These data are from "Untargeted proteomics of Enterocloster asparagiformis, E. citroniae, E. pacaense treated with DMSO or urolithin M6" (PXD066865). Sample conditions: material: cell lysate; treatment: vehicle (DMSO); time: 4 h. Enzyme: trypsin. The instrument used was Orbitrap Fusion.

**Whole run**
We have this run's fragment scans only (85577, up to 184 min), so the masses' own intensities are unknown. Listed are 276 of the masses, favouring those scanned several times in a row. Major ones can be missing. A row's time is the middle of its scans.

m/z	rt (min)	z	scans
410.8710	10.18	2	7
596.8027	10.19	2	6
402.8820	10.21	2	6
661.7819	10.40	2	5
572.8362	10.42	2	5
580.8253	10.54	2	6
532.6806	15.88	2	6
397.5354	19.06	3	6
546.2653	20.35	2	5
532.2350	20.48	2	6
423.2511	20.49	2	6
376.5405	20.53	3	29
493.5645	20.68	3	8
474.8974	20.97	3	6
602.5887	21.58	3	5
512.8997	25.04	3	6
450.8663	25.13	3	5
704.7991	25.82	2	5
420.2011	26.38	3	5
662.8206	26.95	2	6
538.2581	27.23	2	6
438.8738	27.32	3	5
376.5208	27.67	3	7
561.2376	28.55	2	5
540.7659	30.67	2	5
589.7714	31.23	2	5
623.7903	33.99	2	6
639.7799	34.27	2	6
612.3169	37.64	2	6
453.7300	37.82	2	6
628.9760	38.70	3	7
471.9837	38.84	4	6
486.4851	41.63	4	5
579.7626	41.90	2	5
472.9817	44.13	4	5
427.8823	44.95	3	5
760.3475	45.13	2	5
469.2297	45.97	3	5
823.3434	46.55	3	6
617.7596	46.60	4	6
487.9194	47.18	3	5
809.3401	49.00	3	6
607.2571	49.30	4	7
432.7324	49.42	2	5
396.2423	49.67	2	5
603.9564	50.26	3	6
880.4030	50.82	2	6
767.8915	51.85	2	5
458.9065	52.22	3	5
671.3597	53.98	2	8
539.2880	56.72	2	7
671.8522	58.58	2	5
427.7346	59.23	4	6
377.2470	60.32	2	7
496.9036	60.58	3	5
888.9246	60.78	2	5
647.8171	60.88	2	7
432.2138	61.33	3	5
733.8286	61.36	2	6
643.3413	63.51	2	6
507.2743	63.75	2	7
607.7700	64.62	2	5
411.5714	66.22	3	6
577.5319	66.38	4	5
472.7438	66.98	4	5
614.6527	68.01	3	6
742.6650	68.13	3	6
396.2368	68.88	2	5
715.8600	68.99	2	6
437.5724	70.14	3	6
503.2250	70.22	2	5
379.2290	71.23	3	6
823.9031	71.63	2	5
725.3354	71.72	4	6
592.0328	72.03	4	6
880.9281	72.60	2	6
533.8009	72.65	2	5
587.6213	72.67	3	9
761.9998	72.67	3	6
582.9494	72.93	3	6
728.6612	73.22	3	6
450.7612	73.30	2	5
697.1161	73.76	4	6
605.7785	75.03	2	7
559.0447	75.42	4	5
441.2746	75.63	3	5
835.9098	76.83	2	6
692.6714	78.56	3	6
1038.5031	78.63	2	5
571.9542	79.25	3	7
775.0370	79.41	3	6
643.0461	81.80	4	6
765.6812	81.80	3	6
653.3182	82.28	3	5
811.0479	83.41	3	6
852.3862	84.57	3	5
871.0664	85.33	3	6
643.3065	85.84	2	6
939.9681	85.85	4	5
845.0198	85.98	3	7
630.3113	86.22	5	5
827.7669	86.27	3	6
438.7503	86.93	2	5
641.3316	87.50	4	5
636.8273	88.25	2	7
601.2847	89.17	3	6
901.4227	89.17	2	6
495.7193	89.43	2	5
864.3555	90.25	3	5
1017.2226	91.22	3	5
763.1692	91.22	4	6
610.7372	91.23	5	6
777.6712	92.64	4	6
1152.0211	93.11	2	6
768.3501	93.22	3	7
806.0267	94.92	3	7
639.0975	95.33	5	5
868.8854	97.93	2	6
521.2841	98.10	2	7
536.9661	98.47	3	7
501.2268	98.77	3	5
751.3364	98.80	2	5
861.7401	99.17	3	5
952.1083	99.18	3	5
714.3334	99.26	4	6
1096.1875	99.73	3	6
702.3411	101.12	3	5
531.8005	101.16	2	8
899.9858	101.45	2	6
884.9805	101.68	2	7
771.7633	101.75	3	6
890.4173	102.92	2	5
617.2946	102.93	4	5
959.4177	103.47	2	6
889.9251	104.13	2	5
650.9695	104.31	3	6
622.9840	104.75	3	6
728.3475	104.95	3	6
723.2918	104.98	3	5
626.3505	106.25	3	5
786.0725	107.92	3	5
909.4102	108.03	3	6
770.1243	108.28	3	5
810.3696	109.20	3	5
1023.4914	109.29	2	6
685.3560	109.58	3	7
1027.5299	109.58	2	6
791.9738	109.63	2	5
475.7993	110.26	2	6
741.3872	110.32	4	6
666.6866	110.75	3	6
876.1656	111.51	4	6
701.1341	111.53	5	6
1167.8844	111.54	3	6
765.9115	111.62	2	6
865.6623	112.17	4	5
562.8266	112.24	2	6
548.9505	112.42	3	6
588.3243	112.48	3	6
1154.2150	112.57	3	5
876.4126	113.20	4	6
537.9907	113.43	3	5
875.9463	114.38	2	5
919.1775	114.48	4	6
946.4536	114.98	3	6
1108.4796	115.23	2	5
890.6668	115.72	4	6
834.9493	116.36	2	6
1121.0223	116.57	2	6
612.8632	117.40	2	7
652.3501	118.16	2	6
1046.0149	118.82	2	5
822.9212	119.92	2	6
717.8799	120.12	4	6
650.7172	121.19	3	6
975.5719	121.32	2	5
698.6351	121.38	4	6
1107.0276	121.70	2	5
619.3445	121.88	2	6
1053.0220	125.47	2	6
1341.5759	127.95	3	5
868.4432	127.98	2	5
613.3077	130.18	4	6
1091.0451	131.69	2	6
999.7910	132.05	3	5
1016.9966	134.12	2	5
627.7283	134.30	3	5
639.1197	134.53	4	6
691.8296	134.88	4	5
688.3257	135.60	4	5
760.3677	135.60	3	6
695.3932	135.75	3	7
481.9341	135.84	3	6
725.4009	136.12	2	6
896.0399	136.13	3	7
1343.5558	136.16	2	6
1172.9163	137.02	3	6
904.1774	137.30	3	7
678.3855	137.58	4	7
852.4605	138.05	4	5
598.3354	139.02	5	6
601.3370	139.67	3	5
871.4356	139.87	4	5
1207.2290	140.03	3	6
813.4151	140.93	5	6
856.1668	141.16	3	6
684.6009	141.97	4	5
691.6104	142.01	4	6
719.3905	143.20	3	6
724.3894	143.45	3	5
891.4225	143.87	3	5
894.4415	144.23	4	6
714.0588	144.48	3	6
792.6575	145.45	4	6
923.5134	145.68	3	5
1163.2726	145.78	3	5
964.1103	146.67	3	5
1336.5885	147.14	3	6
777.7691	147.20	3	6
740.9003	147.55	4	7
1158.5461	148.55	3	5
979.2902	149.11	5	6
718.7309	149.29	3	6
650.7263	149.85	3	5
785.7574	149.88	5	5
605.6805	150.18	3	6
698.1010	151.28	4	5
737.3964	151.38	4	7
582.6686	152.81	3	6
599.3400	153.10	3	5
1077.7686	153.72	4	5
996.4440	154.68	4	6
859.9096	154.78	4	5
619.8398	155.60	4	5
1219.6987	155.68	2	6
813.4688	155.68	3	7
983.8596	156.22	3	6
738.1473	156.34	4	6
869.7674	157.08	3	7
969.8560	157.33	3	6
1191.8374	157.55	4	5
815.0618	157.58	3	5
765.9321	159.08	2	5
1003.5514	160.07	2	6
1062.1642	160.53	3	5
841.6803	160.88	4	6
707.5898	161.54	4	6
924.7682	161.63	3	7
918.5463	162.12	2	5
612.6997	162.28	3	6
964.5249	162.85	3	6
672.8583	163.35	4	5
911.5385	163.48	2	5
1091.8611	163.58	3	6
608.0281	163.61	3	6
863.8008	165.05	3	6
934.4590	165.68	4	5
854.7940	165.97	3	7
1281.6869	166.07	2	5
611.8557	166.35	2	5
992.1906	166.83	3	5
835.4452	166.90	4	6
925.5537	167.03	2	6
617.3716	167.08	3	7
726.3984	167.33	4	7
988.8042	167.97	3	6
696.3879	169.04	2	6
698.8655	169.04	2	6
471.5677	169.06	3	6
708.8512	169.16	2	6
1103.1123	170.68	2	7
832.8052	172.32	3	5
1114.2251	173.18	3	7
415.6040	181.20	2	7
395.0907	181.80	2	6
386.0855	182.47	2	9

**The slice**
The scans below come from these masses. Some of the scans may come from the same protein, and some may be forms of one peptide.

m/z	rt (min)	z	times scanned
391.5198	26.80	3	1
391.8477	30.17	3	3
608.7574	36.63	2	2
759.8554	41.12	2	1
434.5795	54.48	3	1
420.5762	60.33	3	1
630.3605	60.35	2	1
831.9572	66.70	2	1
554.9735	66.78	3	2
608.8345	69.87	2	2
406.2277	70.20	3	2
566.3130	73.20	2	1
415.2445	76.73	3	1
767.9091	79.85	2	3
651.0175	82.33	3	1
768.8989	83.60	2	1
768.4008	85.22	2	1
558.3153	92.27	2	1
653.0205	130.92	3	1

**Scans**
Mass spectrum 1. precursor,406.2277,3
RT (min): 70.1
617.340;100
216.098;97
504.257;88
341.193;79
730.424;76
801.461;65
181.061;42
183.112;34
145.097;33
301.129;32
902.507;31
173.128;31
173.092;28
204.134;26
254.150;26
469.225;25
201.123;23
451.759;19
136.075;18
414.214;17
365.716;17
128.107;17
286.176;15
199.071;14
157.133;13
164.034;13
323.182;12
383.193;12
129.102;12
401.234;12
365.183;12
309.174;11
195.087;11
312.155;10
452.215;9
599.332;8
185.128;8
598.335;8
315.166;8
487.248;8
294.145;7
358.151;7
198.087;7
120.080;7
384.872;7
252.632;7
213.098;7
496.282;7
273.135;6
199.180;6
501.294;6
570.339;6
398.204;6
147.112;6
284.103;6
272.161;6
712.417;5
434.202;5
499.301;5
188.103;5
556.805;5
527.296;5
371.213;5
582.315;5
Call: SQVTALLYHGK - 0.99
Source protein: 50S ribosomal protein L17 (rplQ, C0CVF8, [Clostridium] asparagiforme)
Fragment annotation: 617.340 is y5 | 216.098 is b2 | 504.257 is y4 | 341.193 is y3 | 730.424 is y6 | 801.461 is y7 | 183.112 is internal VT-H2O | 145.097 is internal TA-CO | 301.129 is internal YH | 902.507 is y8 | 173.128 is internal VT-CO | 173.092 is internal TA | 204.134 is y2 | 254.150 is internal VTA-H2O | 201.123 is internal VT | 451.759 is y8²⁺ | 136.075 is imm(Y) | 414.214 is internal LYH | 365.716 is y6²⁺ | 286.176 is internal TAL | 199.071 is b2-NH3 | 157.133 is internal AL-CO | 323.182 is y3-H2O | 129.102 is y1-H2O | 401.234 is y7²⁺ | 309.174 is y5²⁺ | 195.087 is internal HG | 185.128 is internal AL | 315.166 is b3 | 487.248 is b5 | 358.151 is internal YHG | 198.087 is b2-H2O | 252.632 is y4²⁺ | 273.135 is internal YH-CO | 501.294 is y9²⁺ | 398.204 is b4-H2O | 147.112 is y1 | 272.161 is internal VTA | 188.103 is a2 | 556.805 is y10-NH3²⁺ | 527.296 is internal LLYH

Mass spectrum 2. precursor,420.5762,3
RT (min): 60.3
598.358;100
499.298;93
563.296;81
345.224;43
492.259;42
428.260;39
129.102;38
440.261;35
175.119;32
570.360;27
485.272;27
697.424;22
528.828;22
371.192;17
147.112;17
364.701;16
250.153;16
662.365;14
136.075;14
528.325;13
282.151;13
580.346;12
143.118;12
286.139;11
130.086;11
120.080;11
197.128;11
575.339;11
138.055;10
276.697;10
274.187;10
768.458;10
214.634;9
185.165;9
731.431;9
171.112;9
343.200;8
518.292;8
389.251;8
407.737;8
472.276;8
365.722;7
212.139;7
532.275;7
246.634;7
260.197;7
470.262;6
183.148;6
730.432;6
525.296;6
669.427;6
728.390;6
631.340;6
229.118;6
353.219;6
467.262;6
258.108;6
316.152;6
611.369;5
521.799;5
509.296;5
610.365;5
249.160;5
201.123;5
Call: KVAEGLVAM(ox)AVR - 0.99
Source protein: 50S ribosomal protein L17 (rplQ, C0CVF8, [Clostridium] asparagiforme)
Fragment annotation: 598.358 is b6 | 499.298 is y5-CH4SO | 563.296 is y5 | 345.224 is y3 | 492.259 is y4 | 428.260 is y4-CH4SO | 175.119 is y1 | 570.360 is a6 | 485.272 is b5 | 697.424 is b7 | 371.192 is internal AEGL | 250.153 is y5-CH4SO²⁺ | 662.365 is y6 | 282.151 is y5²⁺ | 580.346 is b6-H2O | 274.187 is y2 | 768.458 is b8 | 214.634 is y4-CH4SO²⁺ | 246.634 is y4²⁺ | 669.427 is a7 | 467.262 is b5-H2O | 258.108 is internal AEG

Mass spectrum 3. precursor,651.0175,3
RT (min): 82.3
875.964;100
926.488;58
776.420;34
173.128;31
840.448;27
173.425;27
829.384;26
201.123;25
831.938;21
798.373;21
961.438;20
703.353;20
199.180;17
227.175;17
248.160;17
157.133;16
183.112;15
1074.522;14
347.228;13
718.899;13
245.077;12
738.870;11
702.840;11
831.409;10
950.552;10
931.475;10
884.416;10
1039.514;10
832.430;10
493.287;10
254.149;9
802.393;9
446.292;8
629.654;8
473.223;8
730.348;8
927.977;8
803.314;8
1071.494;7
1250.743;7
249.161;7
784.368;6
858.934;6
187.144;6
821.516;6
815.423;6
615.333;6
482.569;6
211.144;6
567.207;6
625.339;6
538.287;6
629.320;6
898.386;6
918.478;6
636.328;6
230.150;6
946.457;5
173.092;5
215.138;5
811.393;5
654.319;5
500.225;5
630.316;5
Call: VTAQDGETAKEYVIVVTK - 0.99
Source protein: Cadherin-like beta sandwich domain-containing protein (ABID13_000178, A0ABV2FRC3, Enterocloster citroniae)
Fragment annotation: 875.964 is y16²⁺ | 926.488 is y17²⁺ | 776.420 is y14²⁺ | 173.128 is a2 | 840.448 is y15²⁺ | 201.123 is b2 | 831.938 is y15-NH3²⁺ | 248.160 is y2 | 183.112 is b2-H2O | 347.228 is y3 | 718.899 is y13²⁺ | 950.552 is y8 | 254.149 is b3-H2O | 446.292 is y4 | 1250.743 is y11 | 821.516 is y7 | 230.150 is y2-H2O | 173.092 is internal TA | 215.138 is y4-NH3²⁺

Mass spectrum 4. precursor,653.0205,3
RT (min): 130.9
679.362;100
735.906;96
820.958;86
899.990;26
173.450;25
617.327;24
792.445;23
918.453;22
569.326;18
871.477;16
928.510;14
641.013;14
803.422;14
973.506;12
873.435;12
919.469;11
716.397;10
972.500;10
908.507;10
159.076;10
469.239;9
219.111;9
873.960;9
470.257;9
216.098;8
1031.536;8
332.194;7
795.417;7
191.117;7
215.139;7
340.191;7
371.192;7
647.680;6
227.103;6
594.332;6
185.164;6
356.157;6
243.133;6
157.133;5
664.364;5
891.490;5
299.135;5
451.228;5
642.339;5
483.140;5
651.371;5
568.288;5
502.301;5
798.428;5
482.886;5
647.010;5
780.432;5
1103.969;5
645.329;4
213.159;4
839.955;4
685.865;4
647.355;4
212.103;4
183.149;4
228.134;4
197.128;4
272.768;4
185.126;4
Call: TGGTGLLGNLVSALEENRR - 0.90
Source protein: dTDP-4-dehydrorhamnose reductase (ABID13_001059, A0A3E2VLL0, Enterocloster citroniae)
Fragment annotation: 679.362 is y12²⁺ | 735.906 is y13²⁺ | 820.958 is y15²⁺ | 899.990 is y17²⁺ | 792.445 is y14²⁺ | 871.477 is y16²⁺ | 928.510 is y18²⁺ | 159.076 is b2 | 469.239 is b6-H2O | 216.098 is b3 | 215.139 is internal LE-CO | 185.164 is internal LV-CO | 356.157 is b5-H2O | 243.133 is internal LE | 157.133 is internal AL-CO | 299.135 is b4-H2O | 642.339 is y11-NH3²⁺ | 798.428 is y6-H2O | 647.010 is prec-H2O³⁺ | 213.159 is internal LV | 228.134 is internal NL | 185.126 is internal AL

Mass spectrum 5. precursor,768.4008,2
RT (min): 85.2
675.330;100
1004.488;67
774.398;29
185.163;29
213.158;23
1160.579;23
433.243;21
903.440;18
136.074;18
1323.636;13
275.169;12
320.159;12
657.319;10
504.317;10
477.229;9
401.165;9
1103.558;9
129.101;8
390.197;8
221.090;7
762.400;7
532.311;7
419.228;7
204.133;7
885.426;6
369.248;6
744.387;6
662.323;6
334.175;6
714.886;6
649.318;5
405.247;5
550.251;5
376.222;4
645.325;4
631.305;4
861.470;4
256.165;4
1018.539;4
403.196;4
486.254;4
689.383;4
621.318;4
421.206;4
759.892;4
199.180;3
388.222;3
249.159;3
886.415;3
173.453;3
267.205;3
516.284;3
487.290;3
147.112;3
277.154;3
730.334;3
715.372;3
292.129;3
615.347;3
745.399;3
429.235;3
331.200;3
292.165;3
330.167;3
Call: VLYGVTEVPTSN(deam)AGK - 0.99
Source protein: 50S ribosomal protein L17 (rplQ, C0CVF8, [Clostridium] asparagiforme)
Fragment annotation: 675.330 is y7 | 1004.488 is y10 | 774.398 is y8 | 185.163 is a2 | 213.158 is b2 | 1160.579 is y12 | 433.243 is b4 | 903.440 is y9 | 136.074 is imm(Y) | 1323.636 is y13 | 275.169 is y3 | 320.159 is internal YGV | 657.319 is y7-H2O | 504.317 is a5 | 477.229 is y5 | 401.165 is internal PTSN(deam) | 1103.558 is y11 | 129.101 is y1-H2O | 390.197 is y4 | 221.090 is internal YG | 762.400 is b7 | 532.311 is b5 | 204.133 is y2 | 885.426 is y9-H2O | 744.387 is b7-H2O | 662.323 is y13²⁺ | 334.175 is internal LYG | 405.247 is a4 | 376.222 is b3 | 861.470 is b8 | 421.206 is internal YGVT | 759.892 is prec-NH3²⁺ | 249.159 is internal LY-CO | 886.415 is y9-NH3 | 147.112 is y1 | 277.154 is internal LY | 615.347 is b6-H2O | 429.235 is internal VTEV | 330.167 is internal VTE

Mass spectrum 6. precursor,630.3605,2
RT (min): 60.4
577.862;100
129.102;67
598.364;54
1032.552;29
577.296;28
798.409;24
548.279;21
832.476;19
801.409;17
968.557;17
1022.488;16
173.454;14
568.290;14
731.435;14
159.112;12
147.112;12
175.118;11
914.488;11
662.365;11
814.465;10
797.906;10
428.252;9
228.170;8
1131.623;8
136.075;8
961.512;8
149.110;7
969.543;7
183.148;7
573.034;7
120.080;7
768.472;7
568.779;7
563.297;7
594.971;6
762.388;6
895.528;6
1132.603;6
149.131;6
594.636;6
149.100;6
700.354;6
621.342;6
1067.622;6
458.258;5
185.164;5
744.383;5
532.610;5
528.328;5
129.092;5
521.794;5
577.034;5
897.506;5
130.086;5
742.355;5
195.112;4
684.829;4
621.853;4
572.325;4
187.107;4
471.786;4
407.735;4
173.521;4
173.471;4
Same neutral mass as scan 2, at another charge and at about the same time. Recurring here: that scan's b6, b8, y1, y5 and y6.
Call: KVAEGLVAM(ox)AVR - 0.99
Source protein: 50S ribosomal protein L17 (rplQ, C0CVF8, [Clostridium] asparagiforme)
Fragment annotation: 598.364 is b6 | 1032.552 is y10 | 832.476 is y8 | 968.557 is y10-CH4SO | 175.118 is y1 | 662.365 is y6 | 428.252 is b4 | 228.170 is b2 | 1131.623 is y11 | 961.512 is y9 | 768.472 is b8 | 563.297 is y5 | 1067.622 is y11-CH4SO | 458.258 is b9²⁺ | 621.853 is prec-NH3²⁺

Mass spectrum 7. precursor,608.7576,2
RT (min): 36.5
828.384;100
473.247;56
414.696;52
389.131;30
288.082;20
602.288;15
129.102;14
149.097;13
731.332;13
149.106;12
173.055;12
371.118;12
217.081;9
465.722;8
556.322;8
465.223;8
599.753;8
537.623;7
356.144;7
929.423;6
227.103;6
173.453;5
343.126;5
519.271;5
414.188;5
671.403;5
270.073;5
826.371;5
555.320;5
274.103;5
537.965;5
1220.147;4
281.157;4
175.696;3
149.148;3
Call: DGDTPEEPGGSR - 0.99
Source protein: Cadherin-like beta sandwich domain-containing protein (ABID13_000178, A0ABV2FRC3, Enterocloster citroniae)
Fragment annotation: 828.384 is y8 | 473.247 is y5 | 414.696 is y8²⁺ | 389.131 is b4 | 288.082 is b3 | 602.288 is y6 | 731.332 is y7 | 173.055 is b2 | 371.118 is b4-H2O | 217.081 is internal DT | 465.722 is y9²⁺ iso1 | 465.223 is y9²⁺ | 599.753 is prec-H2O²⁺ | 356.144 is internal PEE | 929.423 is y9 | 227.103 is internal PE | 270.073 is b3-H2O | 274.103 is internal GDT

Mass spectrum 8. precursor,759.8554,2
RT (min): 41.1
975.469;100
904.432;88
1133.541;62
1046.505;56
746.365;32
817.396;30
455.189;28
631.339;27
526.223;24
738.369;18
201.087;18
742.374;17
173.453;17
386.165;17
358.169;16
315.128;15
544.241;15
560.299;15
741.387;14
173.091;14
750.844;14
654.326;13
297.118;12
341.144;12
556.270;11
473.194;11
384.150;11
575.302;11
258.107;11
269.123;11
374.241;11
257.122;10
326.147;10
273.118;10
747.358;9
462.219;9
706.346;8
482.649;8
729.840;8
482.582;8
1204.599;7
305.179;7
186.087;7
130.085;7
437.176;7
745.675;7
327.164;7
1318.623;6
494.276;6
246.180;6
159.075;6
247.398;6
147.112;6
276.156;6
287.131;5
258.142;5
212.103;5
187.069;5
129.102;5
Call: AEGGASAASADAGEQVK - 0.99
Source protein: Cadherin-like beta sandwich domain-containing protein (ABID13_000178, A0ABV2FRC3, Enterocloster citroniae)
Fragment annotation: 975.469 is y10 | 904.432 is y9 | 1133.541 is y12 | 1046.505 is y11 | 746.365 is y7 | 817.396 is y8 | 455.189 is b6-H2O | 631.339 is y6 | 526.223 is b7-H2O | 201.087 is b2 | 386.165 is b5 | 358.169 is a5 | 315.128 is b4 | 560.299 is y5 | 173.091 is a2 | 750.844 is prec-H2O²⁺ | 297.118 is b4-H2O | 473.194 is b6 | 258.107 is b3 | 374.241 is y3 | 273.118 is internal GGAS | 186.087 is internal GGA | 130.085 is y1-NH3 | 1318.623 is y15 | 246.180 is y2 | 159.075 is internal AS | 147.112 is y1 | 287.131 is a4 | 187.069 is internal EG | 129.102 is y1-H2O

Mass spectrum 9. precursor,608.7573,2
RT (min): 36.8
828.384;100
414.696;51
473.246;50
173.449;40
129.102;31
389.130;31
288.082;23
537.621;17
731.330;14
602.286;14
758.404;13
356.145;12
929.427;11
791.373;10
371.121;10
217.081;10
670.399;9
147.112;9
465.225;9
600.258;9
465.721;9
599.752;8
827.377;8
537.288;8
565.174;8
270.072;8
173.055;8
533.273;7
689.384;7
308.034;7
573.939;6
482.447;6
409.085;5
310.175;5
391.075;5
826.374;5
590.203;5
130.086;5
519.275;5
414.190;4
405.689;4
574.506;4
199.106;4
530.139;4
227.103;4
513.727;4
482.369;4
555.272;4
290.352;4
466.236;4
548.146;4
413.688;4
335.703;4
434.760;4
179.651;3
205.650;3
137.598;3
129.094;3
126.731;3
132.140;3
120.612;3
The same precursor as scan 7 and at about the same time. Recurring here: scan 7's b3, b4, y5, y6, y7, y8, y8²⁺ and y9.
Call: DGDTPEEPGGSR - 0.99
Source protein: Cadherin-like beta sandwich domain-containing protein (ABID13_000178, A0ABV2FRC3, Enterocloster citroniae)
Fragment annotation: 828.384 is y8 | 414.696 is y8²⁺ | 473.246 is y5 | 389.130 is b4 | 288.082 is b3 | 731.330 is y7 | 602.286 is y6 | 356.145 is internal PEE | 929.427 is y9 | 371.121 is b4-H2O | 217.081 is internal DT | 600.258 is prec-H2O²⁺ iso1 | 599.752 is prec-H2O²⁺ | 270.072 is b3-H2O | 173.055 is b2 | 405.689 is y8-H2O²⁺ | 199.106 is internal TP | 227.103 is internal PE | 513.727 is y10-H2O²⁺

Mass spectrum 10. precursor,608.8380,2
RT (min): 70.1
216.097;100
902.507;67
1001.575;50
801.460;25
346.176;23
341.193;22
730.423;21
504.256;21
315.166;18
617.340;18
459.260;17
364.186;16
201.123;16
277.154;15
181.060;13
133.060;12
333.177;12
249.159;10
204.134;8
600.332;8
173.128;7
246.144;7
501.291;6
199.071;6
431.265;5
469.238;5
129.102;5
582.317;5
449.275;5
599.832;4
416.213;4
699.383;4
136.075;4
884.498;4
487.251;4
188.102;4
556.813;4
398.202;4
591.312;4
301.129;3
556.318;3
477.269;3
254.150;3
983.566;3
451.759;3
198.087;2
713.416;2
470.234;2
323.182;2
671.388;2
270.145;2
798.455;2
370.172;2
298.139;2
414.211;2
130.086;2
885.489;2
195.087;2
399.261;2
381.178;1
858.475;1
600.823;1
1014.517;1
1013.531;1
Same neutral mass as scan 1, at another charge and at about the same time. Shared peaks include that scan's y3, y4, y5, y6, y7, y8, y8²⁺ and y9²⁺.
Call: SQVTALLYHGK - 0.99
Source protein: 50S ribosomal protein L17 (rplQ, C0CVF8, [Clostridium] asparagiforme)
Fragment annotation: 216.097 is b2 | 902.507 is y8 | 1001.575 is y9 | 801.460 is y7 | 341.193 is y3 | 730.423 is y6 | 504.256 is y4 | 315.166 is b3 | 617.340 is y5 | 201.123 is internal VT | 277.154 is internal LY | 249.159 is internal LY-CO | 204.134 is y2 | 600.332 is b6 | 173.128 is internal VT-CO | 501.291 is y9²⁺ | 199.071 is b2-NH3 | 469.238 is b5-H2O | 129.102 is y1-H2O | 599.832 is prec-H2O²⁺ | 416.213 is b4 | 136.075 is imm(Y) | 884.498 is y8-H2O | 487.251 is b5 | 188.102 is a2 | 556.813 is y10-NH3²⁺ | 398.202 is b4-H2O | 301.129 is internal YH | 556.318 is y10-H2O²⁺ | 983.566 is y9-H2O | 451.759 is y8²⁺ | 198.087 is b2-H2O | 713.416 is b7 | 323.182 is y3-H2O | 298.139 is b3-NH3 | 414.211 is internal LYH | 130.086 is y1-NH3 | 885.489 is y8-NH3 | 195.087 is internal HG | 399.261 is internal TALL | 858.475 is b8-H2O | 1013.531 is b9

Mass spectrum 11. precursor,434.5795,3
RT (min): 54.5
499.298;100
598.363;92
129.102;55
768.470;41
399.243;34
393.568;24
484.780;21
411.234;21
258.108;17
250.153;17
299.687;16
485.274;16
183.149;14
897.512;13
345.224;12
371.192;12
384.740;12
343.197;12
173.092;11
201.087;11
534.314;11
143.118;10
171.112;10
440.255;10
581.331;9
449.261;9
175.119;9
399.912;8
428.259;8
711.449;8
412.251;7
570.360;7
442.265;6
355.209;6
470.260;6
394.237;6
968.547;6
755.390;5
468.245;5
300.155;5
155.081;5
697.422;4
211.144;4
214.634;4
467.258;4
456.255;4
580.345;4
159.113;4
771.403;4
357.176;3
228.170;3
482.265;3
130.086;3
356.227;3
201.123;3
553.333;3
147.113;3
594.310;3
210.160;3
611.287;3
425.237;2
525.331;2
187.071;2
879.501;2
Call: unknown

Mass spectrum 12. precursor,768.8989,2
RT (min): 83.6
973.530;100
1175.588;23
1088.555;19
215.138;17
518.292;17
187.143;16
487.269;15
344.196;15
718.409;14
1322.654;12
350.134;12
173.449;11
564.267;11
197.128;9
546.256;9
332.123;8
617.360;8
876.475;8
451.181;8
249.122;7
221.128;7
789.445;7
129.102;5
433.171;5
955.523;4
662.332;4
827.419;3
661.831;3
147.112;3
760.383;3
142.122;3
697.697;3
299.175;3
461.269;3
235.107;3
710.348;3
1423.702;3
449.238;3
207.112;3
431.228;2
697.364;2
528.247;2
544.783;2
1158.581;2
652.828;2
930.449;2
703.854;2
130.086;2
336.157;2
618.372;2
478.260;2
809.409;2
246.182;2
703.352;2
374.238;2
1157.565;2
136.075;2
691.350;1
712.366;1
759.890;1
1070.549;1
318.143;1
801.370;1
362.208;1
Call: ITFSDPSATVGSQVK - 0.99
Source protein: Cadherin-like beta sandwich domain-containing protein (ABID13_000178, A0ABV2FRC3, Enterocloster citroniae)
Fragment annotation: 973.530 is y10 | 1175.588 is y12 | 1088.555 is y11 | 215.138 is b2 | 518.292 is y5 | 187.143 is a2 | 487.269 is y10²⁺ | 344.196 is b3-H2O | 718.409 is y7 | 1322.654 is y13 | 350.134 is internal FSD | 564.267 is b5 | 197.128 is b2-H2O | 546.256 is b5-H2O | 332.123 is internal FSD-H2O | 617.360 is y6 | 876.475 is y9 | 451.181 is internal TFSD | 249.122 is internal TF | 221.128 is internal TF-CO | 789.445 is y8 | 129.102 is y1-H2O | 955.523 is y10-H2O | 662.332 is y13²⁺ iso1 | 661.831 is y13²⁺ | 147.112 is y1 | 760.383 is prec-NH3²⁺ | 461.269 is y4 | 235.107 is internal FS | 1423.702 is y14 | 449.238 is b4 | 207.112 is internal FS-CO | 431.228 is b4-H2O | 544.783 is y11²⁺ | 652.828 is y13-H2O²⁺ | 703.854 is y14-H2O²⁺ iso1 | 130.086 is y1-NH3 | 336.157 is internal TFS | 478.260 is y10-H2O²⁺ | 246.182 is y2 | 703.352 is y14-H2O²⁺ | 374.238 is y3 | 759.890 is prec-H2O²⁺ | 1070.549 is y11-H2O | 318.143 is internal TFS-H2O | 801.370 is b8-H2O | 362.208 is b3

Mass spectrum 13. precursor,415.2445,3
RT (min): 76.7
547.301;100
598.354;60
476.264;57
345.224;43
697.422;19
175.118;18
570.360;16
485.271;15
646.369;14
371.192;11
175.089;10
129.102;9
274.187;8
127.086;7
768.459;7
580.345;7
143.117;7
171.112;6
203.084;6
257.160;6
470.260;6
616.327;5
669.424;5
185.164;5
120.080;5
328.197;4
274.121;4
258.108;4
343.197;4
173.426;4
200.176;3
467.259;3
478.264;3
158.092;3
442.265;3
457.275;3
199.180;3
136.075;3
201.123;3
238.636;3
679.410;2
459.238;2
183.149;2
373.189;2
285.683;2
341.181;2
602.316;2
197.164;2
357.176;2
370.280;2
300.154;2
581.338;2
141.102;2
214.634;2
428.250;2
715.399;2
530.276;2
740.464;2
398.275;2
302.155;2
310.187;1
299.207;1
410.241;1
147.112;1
Against scan 6, the neutral mass is about 15.99 Da lighter. The peaks in common include that scan's b4, b6, b8 and y1. Shifted by that mass: that scan's y5 to 547.301, y6 to 646.369.
Call: KVAEGLVAMAVR - 0.99
Source protein: 50S ribosomal protein L17 (rplQ, C0CVF8, [Clostridium] asparagiforme)
Fragment annotation: 547.301 is y5 | 598.354 is b6 | 476.264 is y4 | 345.224 is y3 | 697.422 is b7 | 175.118 is y1 | 570.360 is a6 | 485.271 is b5 | 646.369 is y6 | 371.192 is internal AEGL | 175.089 is internal AM-CO | 274.187 is y2 | 768.459 is b8 | 580.345 is b6-H2O | 143.117 is internal VA-CO | 171.112 is internal VA | 203.084 is internal AM | 257.160 is y2-NH3 | 669.424 is a7 | 328.197 is y3-NH3 | 274.121 is internal AMA | 258.108 is internal AEG | 200.176 is a2 | 467.259 is b5-H2O | 158.092 is y1-NH3 | 457.275 is a5 | 238.636 is y4²⁺ | 679.410 is b7-H2O | 459.238 is y4-NH3 | 373.189 is internal VAMA | 357.176 is internal VAEG | 300.154 is internal VAE | 141.102 is b3-H2O²⁺ | 428.250 is b4 | 530.276 is y5-NH3 | 740.464 is a8 | 302.155 is internal VAM | 299.207 is b3 | 410.241 is b4-H2O

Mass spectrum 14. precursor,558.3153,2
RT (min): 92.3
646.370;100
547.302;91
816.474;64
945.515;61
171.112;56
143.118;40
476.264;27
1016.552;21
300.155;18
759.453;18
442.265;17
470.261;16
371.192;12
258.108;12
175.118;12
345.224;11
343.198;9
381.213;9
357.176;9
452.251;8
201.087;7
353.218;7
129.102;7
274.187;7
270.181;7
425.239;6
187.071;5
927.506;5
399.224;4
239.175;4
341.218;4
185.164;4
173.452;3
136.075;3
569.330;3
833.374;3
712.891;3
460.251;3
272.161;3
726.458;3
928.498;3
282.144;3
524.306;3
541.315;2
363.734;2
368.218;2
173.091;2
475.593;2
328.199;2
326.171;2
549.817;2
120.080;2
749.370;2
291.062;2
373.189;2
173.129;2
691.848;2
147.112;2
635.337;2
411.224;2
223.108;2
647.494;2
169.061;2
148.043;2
Against scan 13, the neutral mass is about 128.10 Da lighter. The peaks in common include that scan's y1, y2, y3, y4, y5 and y6. Moved by the same mass: scan 13's b3 to 171.112 (b2 here), b4 to 300.155 (b3 here), b5 to 357.176 (b4 here), b6 to 470.261 (b5 here), b7 to 569.330 (b6 here).
Call: VAEGLVAMAVR - 0.99
Source protein: 50S ribosomal protein L17 (rplQ, C0CVF8, [Clostridium] asparagiforme)
Fragment annotation: 646.370 is y6 | 547.302 is y5 | 816.474 is y8 | 945.515 is y9 | 171.112 is b2 | 143.118 is a2 | 476.264 is y4 | 1016.552 is y10 | 300.155 is b3 | 759.453 is y7 | 442.265 is a5 | 470.261 is b5 | 371.192 is internal AEGL | 258.108 is internal AEG | 175.118 is y1 | 345.224 is y3 | 357.176 is b4 | 452.251 is b5-H2O | 201.087 is internal AE | 274.187 is y2 | 270.181 is internal GLV | 187.071 is internal EG | 927.506 is y9-H2O | 399.224 is internal EGLV | 341.218 is internal GLVA | 569.330 is b6 | 272.161 is a3 | 928.498 is y9-NH3 | 282.144 is b3-H2O | 173.091 is internal AE-CO | 328.199 is y3-NH3 | 373.189 is internal VAMA | 169.061 is internal EG-H2O

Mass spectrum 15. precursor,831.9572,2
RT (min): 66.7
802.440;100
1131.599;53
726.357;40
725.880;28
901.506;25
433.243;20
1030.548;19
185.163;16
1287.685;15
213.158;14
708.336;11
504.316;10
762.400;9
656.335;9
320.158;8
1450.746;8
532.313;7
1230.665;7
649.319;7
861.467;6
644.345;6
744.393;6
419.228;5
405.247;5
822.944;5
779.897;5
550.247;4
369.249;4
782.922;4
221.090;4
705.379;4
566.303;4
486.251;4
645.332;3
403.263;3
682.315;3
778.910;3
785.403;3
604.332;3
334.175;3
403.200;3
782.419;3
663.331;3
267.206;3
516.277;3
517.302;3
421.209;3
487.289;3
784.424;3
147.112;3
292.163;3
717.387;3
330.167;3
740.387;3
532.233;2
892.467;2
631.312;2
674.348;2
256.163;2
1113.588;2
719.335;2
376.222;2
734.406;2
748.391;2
Against scan 5, the neutral mass is about 127.11 Da heavier. The peaks in common include that scan's b2, b3, b4, b5, b7, b8 and y1. Moved by the same mass: that scan's y4 to 517.302 (y5 here), y5 to 604.332 (y6 here), y7 to 802.440 (y8 here), y8 to 901.506 (y9 here), y9 to 1030.548 (y10 here).
Call: VLYGVTEVPTSNAGKK - 0.99
Source protein: 50S ribosomal protein L17 (rplQ, C0CVF8, [Clostridium] asparagiforme)
Fragment annotation: 802.440 is y8 | 1131.599 is y11 | 725.880 is y14²⁺ | 901.506 is y9 | 433.243 is b4 | 1030.548 is y10 | 185.163 is a2 | 1287.685 is y13 | 213.158 is b2 | 504.316 is a5 | 762.400 is b7 | 320.158 is internal YGV | 1450.746 is y14 | 532.313 is b5 | 1230.665 is y12 | 861.467 is b8 | 644.345 is y13²⁺ | 744.393 is b7-H2O | 405.247 is a4 | 822.944 is prec-H2O²⁺ | 782.922 is y15²⁺ iso1 | 221.090 is internal YG | 705.379 is y7 | 566.303 is y11²⁺ | 403.263 is y4 | 785.403 is y8-NH3 | 604.332 is y6 | 334.175 is internal LYG | 782.419 is y15²⁺ | 517.302 is y5 | 421.209 is internal YGVT | 784.424 is y8-H2O | 147.112 is y1 | 330.167 is internal VTE | 1113.588 is y11-H2O | 376.222 is b3 | 734.406 is a7

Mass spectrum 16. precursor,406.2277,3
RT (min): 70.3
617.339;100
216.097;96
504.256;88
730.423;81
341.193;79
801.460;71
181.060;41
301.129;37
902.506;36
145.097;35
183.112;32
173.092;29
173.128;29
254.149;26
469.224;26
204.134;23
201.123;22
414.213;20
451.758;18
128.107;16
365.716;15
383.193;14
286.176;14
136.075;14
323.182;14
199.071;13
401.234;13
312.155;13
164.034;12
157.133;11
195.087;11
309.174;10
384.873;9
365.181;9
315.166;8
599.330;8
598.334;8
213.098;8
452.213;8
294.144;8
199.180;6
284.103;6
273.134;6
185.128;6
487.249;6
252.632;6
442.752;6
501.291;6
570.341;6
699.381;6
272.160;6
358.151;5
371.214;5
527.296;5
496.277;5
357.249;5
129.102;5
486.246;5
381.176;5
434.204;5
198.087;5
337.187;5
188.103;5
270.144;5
The same precursor as scan 1 and at about the same time. Recurring here: scan 1's y5²⁺, y6, y6²⁺, y7, y7²⁺, y8, y8²⁺ and y9²⁺.
Call: SQVTALLYHGK - 0.99
Source protein: 50S ribosomal protein L17 (rplQ, C0CVF8, [Clostridium] asparagiforme)
Fragment annotation: 617.339 is y5 | 216.097 is b2 | 504.256 is y4 | 730.423 is y6 | 341.193 is y3 | 801.460 is y7 | 301.129 is internal YH | 902.506 is y8 | 145.097 is internal TA-CO | 183.112 is internal VT-H2O | 173.092 is internal TA | 173.128 is internal VT-CO | 254.149 is internal VTA-H2O | 204.134 is y2 | 201.123 is internal VT | 414.213 is internal LYH | 451.758 is y8²⁺ | 365.716 is y6²⁺ | 286.176 is internal TAL | 136.075 is imm(Y) | 323.182 is y3-H2O | 199.071 is b2-NH3 | 401.234 is y7²⁺ | 157.133 is internal AL-CO | 195.087 is internal HG | 309.174 is y5²⁺ | 315.166 is b3 | 273.134 is internal YH-CO | 185.128 is internal AL | 487.249 is b5 | 252.632 is y4²⁺ | 442.752 is y8-H2O²⁺ | 501.291 is y9²⁺ | 272.160 is internal VTA | 358.151 is internal YHG | 527.296 is internal LLYH | 129.102 is y1-H2O | 486.246 is y4-H2O | 198.087 is b2-H2O | 188.103 is a2

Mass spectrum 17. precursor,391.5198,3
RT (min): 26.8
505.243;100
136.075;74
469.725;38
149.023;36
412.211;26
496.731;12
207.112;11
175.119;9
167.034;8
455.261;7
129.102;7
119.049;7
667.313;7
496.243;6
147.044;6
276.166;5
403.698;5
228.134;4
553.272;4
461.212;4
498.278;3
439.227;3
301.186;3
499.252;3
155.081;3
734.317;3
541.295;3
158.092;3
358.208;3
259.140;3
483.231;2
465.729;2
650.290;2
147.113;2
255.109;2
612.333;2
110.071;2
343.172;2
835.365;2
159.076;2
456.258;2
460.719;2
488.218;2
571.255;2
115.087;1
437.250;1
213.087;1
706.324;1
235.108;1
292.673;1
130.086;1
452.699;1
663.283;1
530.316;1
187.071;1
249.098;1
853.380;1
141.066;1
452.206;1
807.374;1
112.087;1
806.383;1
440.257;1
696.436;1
Call: YADRNGGYTR - 0.99
Source protein: 50S ribosomal protein L17 (rplQ, C0CVF8, [Clostridium] asparagiforme)
Fragment annotation: 505.243 is y9²⁺ | 136.075 is imm(Y) | 469.725 is y8²⁺ | 412.211 is y7²⁺ | 496.731 is y9-NH3²⁺ | 207.112 is a2 | 175.119 is y1 | 667.313 is y6 | 276.166 is y2 | 403.698 is y7-NH3²⁺ | 553.272 is y5 | 461.212 is y8-NH3²⁺ | 439.227 is y3 | 734.317 is b7 | 158.092 is y1-NH3 | 259.140 is y2-NH3 | 650.290 is y6-NH3 | 343.172 is internal ADR | 159.076 is internal AD-CO | 460.719 is y8-H2O²⁺ | 706.324 is a7 | 235.108 is b2 | 187.071 is internal AD | 112.087 is imm(R-NH3) | 806.383 is y7-NH3

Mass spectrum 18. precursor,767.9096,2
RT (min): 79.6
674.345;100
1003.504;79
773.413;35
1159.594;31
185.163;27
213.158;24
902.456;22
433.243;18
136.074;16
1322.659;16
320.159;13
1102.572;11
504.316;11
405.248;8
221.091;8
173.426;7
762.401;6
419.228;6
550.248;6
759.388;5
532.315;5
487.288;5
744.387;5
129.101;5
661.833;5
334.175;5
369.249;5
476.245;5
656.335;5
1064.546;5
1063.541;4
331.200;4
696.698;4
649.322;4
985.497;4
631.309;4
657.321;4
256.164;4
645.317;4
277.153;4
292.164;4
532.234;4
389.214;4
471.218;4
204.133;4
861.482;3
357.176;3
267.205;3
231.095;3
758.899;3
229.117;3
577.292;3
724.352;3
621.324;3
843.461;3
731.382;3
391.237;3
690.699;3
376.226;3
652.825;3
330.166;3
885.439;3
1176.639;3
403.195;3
Compared with scan 5, the neutral mass is about 0.98 Da lighter. Shared peaks include scan 5's b2, b3, b4, b5, b7 and y2. Shifted by that mass: scan 5's y4 to 389.214, y5 to 476.245, y7 to 674.345, y8 to 773.413, y9 to 902.456.
Call: VLYGVTEVPTSNAGK - 0.99
Source protein: 50S ribosomal protein L17 (rplQ, C0CVF8, [Clostridium] asparagiforme)
Fragment annotation: 674.345 is y7 | 1003.504 is y10 | 773.413 is y8 | 1159.594 is y12 | 185.163 is a2 | 213.158 is b2 | 902.456 is y9 | 433.243 is b4 | 136.074 is imm(Y) | 1322.659 is y13 | 320.159 is internal YGV | 1102.572 is y11 | 504.316 is a5 | 405.248 is a4 | 221.091 is internal YG | 762.401 is b7 | 759.388 is prec-NH3²⁺ | 532.315 is b5 | 744.387 is b7-H2O | 129.101 is y1-H2O | 661.833 is y13²⁺ | 334.175 is internal LYG | 476.245 is y5 | 656.335 is y7-H2O | 985.497 is y10-H2O | 657.321 is y7-NH3 | 277.153 is internal LY | 389.214 is y4 | 471.218 is internal PTSNA | 204.133 is y2 | 231.095 is internal TE | 758.899 is prec-H2O²⁺ | 229.117 is internal EV | 577.292 is y6 | 843.461 is b8-H2O | 376.226 is b3 | 652.825 is y13-H2O²⁺ | 330.166 is internal VTE | 885.439 is y9-NH3

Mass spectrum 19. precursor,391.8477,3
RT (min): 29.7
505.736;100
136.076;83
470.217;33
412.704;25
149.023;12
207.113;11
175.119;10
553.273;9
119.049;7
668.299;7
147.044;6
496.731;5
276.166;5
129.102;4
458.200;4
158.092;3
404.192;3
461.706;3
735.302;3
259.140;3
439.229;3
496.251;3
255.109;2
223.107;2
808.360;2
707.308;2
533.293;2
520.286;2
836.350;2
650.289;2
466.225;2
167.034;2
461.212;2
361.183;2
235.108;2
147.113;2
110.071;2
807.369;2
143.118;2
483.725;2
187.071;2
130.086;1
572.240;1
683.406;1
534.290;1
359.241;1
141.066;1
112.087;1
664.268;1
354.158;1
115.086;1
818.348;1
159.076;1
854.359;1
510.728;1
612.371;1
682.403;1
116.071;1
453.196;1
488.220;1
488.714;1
Against scan 17, the neutral mass is about 0.98 Da heavier. Recurring here: that scan's b2, y1, y2, y3 and y5. Moved by the same mass, divided by the ion's charge: that scan's b7 to 735.302, y6 to 668.299, y7²⁺ to 412.704, y8²⁺ to 470.217, y9²⁺ to 505.736.
Call: YADRN(deam)GGYTR - 0.99
Source protein: 50S ribosomal protein L17 (rplQ, C0CVF8, [Clostridium] asparagiforme)
Fragment annotation: 505.736 is y9²⁺ | 136.076 is imm(Y) | 470.217 is y8²⁺ | 412.704 is y7²⁺ | 207.113 is a2 | 175.119 is y1 | 553.273 is y5 | 668.299 is y6 | 496.731 is y9-H2O²⁺ | 276.166 is y2 | 458.200 is internal ADRN(deam) | 158.092 is y1-NH3 | 404.192 is y7-NH3²⁺ | 461.706 is y8-NH3²⁺ | 735.302 is b7 | 259.140 is y2-NH3 | 439.229 is y3 | 496.251 is y4 | 707.308 is a7 | 650.289 is y6-H2O | 461.212 is y8-H2O²⁺ | 235.108 is b2 | 807.369 is y7-NH3 | 187.071 is internal AD | 112.087 is imm(R-NH3) | 159.076 is internal AD-CO | 488.220 is b4-H2O

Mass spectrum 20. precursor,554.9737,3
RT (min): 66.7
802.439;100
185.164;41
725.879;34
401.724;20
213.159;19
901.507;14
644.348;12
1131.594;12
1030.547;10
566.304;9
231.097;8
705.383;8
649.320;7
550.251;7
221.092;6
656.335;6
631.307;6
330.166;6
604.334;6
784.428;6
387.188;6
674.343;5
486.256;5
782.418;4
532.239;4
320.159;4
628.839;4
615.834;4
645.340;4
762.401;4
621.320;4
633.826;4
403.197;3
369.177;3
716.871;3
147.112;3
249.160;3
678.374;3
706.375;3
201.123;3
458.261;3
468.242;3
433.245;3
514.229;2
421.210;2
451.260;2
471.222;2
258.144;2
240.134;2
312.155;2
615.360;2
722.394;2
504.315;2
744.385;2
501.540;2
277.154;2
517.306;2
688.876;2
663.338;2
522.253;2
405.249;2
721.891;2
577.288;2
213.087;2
The same neutral mass as scan 15, in a different charge state and at about the same time. Recurring here: scan 15's y8, y9, y10, y11, y11²⁺, y13²⁺, y14²⁺ and y15²⁺.
Call: VLYGVTEVPTSNAGKK - 0.99
Source protein: 50S ribosomal protein L17 (rplQ, C0CVF8, [Clostridium] asparagiforme)
Fragment annotation: 802.439 is y8 | 185.164 is a2 | 725.879 is y14²⁺ | 401.724 is y8²⁺ | 213.159 is b2 | 901.507 is y9 | 644.348 is y13²⁺ | 1131.594 is y11 | 1030.547 is y10 | 566.304 is y11²⁺ | 231.097 is internal TE | 705.383 is y7 | 221.092 is internal YG | 330.166 is internal VTE | 604.334 is y6 | 784.428 is y8-H2O | 387.188 is internal GVTE | 782.418 is y15²⁺ | 320.159 is internal YGV | 615.834 is y12²⁺ | 762.401 is b7 | 716.871 is y14-H2O²⁺ | 147.112 is y1 | 249.160 is internal LY-CO | 201.123 is internal VT | 433.245 is b4 | 421.210 is internal YGVT | 451.260 is y9²⁺ | 471.222 is internal PTSNA | 258.144 is internal GVT | 240.134 is internal GVT-H2O | 312.155 is internal VTE-H2O | 744.385 is b7-H2O | 277.154 is internal LY | 517.306 is y5 | 405.249 is a4 | 213.087 is internal TE-H2O

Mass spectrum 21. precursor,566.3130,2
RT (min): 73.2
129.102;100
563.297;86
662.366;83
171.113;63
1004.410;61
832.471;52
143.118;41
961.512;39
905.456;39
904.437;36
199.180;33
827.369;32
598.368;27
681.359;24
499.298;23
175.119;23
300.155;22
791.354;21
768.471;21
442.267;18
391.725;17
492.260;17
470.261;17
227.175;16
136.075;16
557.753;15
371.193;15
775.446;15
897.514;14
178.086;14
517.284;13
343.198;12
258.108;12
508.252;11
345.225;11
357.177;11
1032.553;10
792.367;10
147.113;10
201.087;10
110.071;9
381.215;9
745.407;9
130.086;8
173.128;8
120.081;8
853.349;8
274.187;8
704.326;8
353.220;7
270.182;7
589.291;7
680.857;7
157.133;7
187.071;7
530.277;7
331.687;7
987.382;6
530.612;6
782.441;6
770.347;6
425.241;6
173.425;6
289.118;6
Against scan 14, this peptide measures about 16.00 Da heavier. Recurring here: scan 14's b2, b3, b4, b5, y1, y2 and y3. Shifted by that mass: scan 14's y4 to 492.260, y5 to 563.297, y6 to 662.366, y7 to 775.446, y8 to 832.471.
Call: VAEGLVAM(ox)AVR - 0.99
Source protein: 50S ribosomal protein L17 (rplQ, C0CVF8, [Clostridium] asparagiforme)
Fragment annotation: 563.297 is y5 | 662.366 is y6 | 171.113 is b2 | 832.471 is y8 | 143.118 is a2 | 961.512 is y9 | 598.368 is y6-CH4SO | 499.298 is y5-CH4SO | 175.119 is y1 | 300.155 is b3 | 768.471 is y8-CH4SO | 442.267 is a5 | 492.260 is y4 | 470.261 is b5 | 371.193 is internal AEGL | 775.446 is y7 | 897.514 is y9-CH4SO | 258.108 is internal AEG | 345.225 is y3 | 357.177 is b4 | 1032.553 is y10 | 274.187 is y2 | 270.182 is internal GLV | 331.687 is y6²⁺
Likely co-fragmented peptide: IIISDVDEAR (2+), giving 227.175 is b2 | 589.291 is y5 | 704.326 is y6 | 791.354 is y7 | 904.437 is y8

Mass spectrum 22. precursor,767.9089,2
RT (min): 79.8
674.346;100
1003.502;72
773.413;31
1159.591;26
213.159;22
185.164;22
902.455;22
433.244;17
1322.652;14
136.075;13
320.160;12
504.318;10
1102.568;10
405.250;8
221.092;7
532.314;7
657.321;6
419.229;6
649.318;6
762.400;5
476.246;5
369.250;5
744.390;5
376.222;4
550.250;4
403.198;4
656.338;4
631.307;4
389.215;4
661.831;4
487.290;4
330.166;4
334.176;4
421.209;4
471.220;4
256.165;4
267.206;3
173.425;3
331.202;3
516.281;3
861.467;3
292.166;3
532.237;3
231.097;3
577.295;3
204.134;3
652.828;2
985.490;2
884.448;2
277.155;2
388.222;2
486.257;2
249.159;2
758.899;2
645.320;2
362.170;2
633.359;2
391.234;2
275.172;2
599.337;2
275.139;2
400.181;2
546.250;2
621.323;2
Same precursor as scan 18 and at about the same time. Shared peaks include that scan's y7, y8, y9, y10, y11, y12, y13 and y13²⁺.
Call: VLYGVTEVPTSNAGK - 0.99
Source protein: 50S ribosomal protein L17 (rplQ, C0CVF8, [Clostridium] asparagiforme)
Fragment annotation: 674.346 is y7 | 1003.502 is y10 | 773.413 is y8 | 1159.591 is y12 | 213.159 is b2 | 185.164 is a2 | 902.455 is y9 | 433.244 is b4 | 1322.652 is y13 | 136.075 is imm(Y) | 320.160 is internal YGV | 504.318 is a5 | 1102.568 is y11 | 405.250 is a4 | 221.092 is internal YG | 532.314 is b5 | 657.321 is y7-NH3 | 762.400 is b7 | 476.246 is y5 | 744.390 is b7-H2O | 376.222 is b3 | 656.338 is y7-H2O | 389.215 is y4 | 661.831 is y13²⁺ | 330.166 is internal VTE | 334.176 is internal LYG | 421.209 is internal YGVT | 471.220 is internal PTSNA | 861.467 is b8 | 231.097 is internal TE | 577.295 is y6 | 204.134 is y2 | 652.828 is y13-H2O²⁺ | 985.490 is y10-H2O | 884.448 is y9-H2O | 277.155 is internal LY | 249.159 is internal LY-CO | 758.899 is prec-H2O²⁺ | 633.359 is b6 | 275.172 is y3 | 400.181 is internal PTSN

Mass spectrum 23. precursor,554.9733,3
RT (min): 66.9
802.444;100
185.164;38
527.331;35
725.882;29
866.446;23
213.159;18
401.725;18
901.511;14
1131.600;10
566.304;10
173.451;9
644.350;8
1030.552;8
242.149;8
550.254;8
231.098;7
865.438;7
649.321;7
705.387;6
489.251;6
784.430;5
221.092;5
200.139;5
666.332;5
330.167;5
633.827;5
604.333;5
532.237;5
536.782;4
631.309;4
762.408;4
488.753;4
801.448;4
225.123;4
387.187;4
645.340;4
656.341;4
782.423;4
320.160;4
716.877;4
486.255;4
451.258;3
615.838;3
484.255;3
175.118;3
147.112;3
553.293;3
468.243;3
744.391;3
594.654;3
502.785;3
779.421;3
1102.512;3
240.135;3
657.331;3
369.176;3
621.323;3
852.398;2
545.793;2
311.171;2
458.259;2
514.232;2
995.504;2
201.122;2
The same precursor as scan 20 and at about the same time. The peaks in common include scan 20's y9²⁺, y10, y11, y11²⁺, y12²⁺, y13²⁺, y14²⁺ and y15²⁺.
Call: VLYGVTEVPTSNAGKK - 0.99
Source protein: 50S ribosomal protein L17 (rplQ, C0CVF8, [Clostridium] asparagiforme)
Fragment annotation: 802.444 is y8 | 185.164 is a2 | 725.882 is y14²⁺ | 213.159 is b2 | 401.725 is y8²⁺ | 901.511 is y9 | 1131.600 is y11 | 566.304 is y11²⁺ | 644.350 is y13²⁺ | 1030.552 is y10 | 231.098 is internal TE | 705.387 is y7 | 784.430 is y8-H2O | 221.092 is internal YG | 330.167 is internal VTE | 762.408 is b7 | 387.187 is internal GVTE | 782.423 is y15²⁺ | 320.160 is internal YGV | 716.877 is y14-H2O²⁺ | 451.258 is y9²⁺ | 615.838 is y12²⁺ | 484.255 is y14³⁺ | 147.112 is y1 | 744.391 is b7-H2O | 201.122 is internal VT

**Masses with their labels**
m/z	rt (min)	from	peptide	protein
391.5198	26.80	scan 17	YADRNGGYTR	rplQ
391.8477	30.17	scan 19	YADRN(deam)GGYTR	rplQ
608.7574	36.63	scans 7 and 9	DGDTPEEPGGSR	Cadherin-like beta sandwich domain-containing protein (A0ABV2FRC3)
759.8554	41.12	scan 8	AEGGASAASADAGEQVK	Cadherin-like beta sandwich domain-containing protein (A0ABV2FRC3)
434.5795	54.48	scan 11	unassigned	-
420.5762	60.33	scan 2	KVAEGLVAM(ox)AVR	rplQ
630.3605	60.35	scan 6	KVAEGLVAM(ox)AVR	rplQ
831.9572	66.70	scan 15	VLYGVTEVPTSNAGKK	rplQ
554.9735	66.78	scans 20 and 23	VLYGVTEVPTSNAGKK	rplQ
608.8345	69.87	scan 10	SQVTALLYHGK	rplQ
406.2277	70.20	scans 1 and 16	SQVTALLYHGK	rplQ
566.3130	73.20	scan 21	VAEGLVAM(ox)AVR	rplQ
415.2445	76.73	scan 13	KVAEGLVAMAVR	rplQ
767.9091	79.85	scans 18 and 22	VLYGVTEVPTSNAGK	rplQ
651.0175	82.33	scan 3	VTAQDGETAKEYVIVVTK	Cadherin-like beta sandwich domain-containing protein (A0ABV2FRC3)
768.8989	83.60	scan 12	ITFSDPSATVGSQVK	Cadherin-like beta sandwich domain-containing protein (A0ABV2FRC3)
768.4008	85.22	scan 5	VLYGVTEVPTSN(deam)AGK	rplQ
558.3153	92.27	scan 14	VAEGLVAMAVR	rplQ
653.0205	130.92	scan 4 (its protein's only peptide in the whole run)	TGGTGLLGNLVSALEENRR	dTDP-4-dehydrorhamnose reductase (A0A3E2VLL0) (rests on one peptide)

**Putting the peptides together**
- Scans 1, 2, 5, 6, 10, 13, 14, 15, 16, 17, 18, 19, 20, 21, 22 and 23: 6 peptides of 50S ribosomal protein L17 (rplQ, C0CVF8, [Clostridium] asparagiforme). These scans cover residues 4-14, 27-38, 98-113 and 133-142 of its 162 residues.
- Scans 3, 7, 8, 9 and 12: 4 peptides of Cadherin-like beta sandwich domain-containing protein (ABID13_000178, A0ABV2FRC3, Enterocloster citroniae). These scans cover residues 37-51, 224-258 and 400-411 of its 609 residues.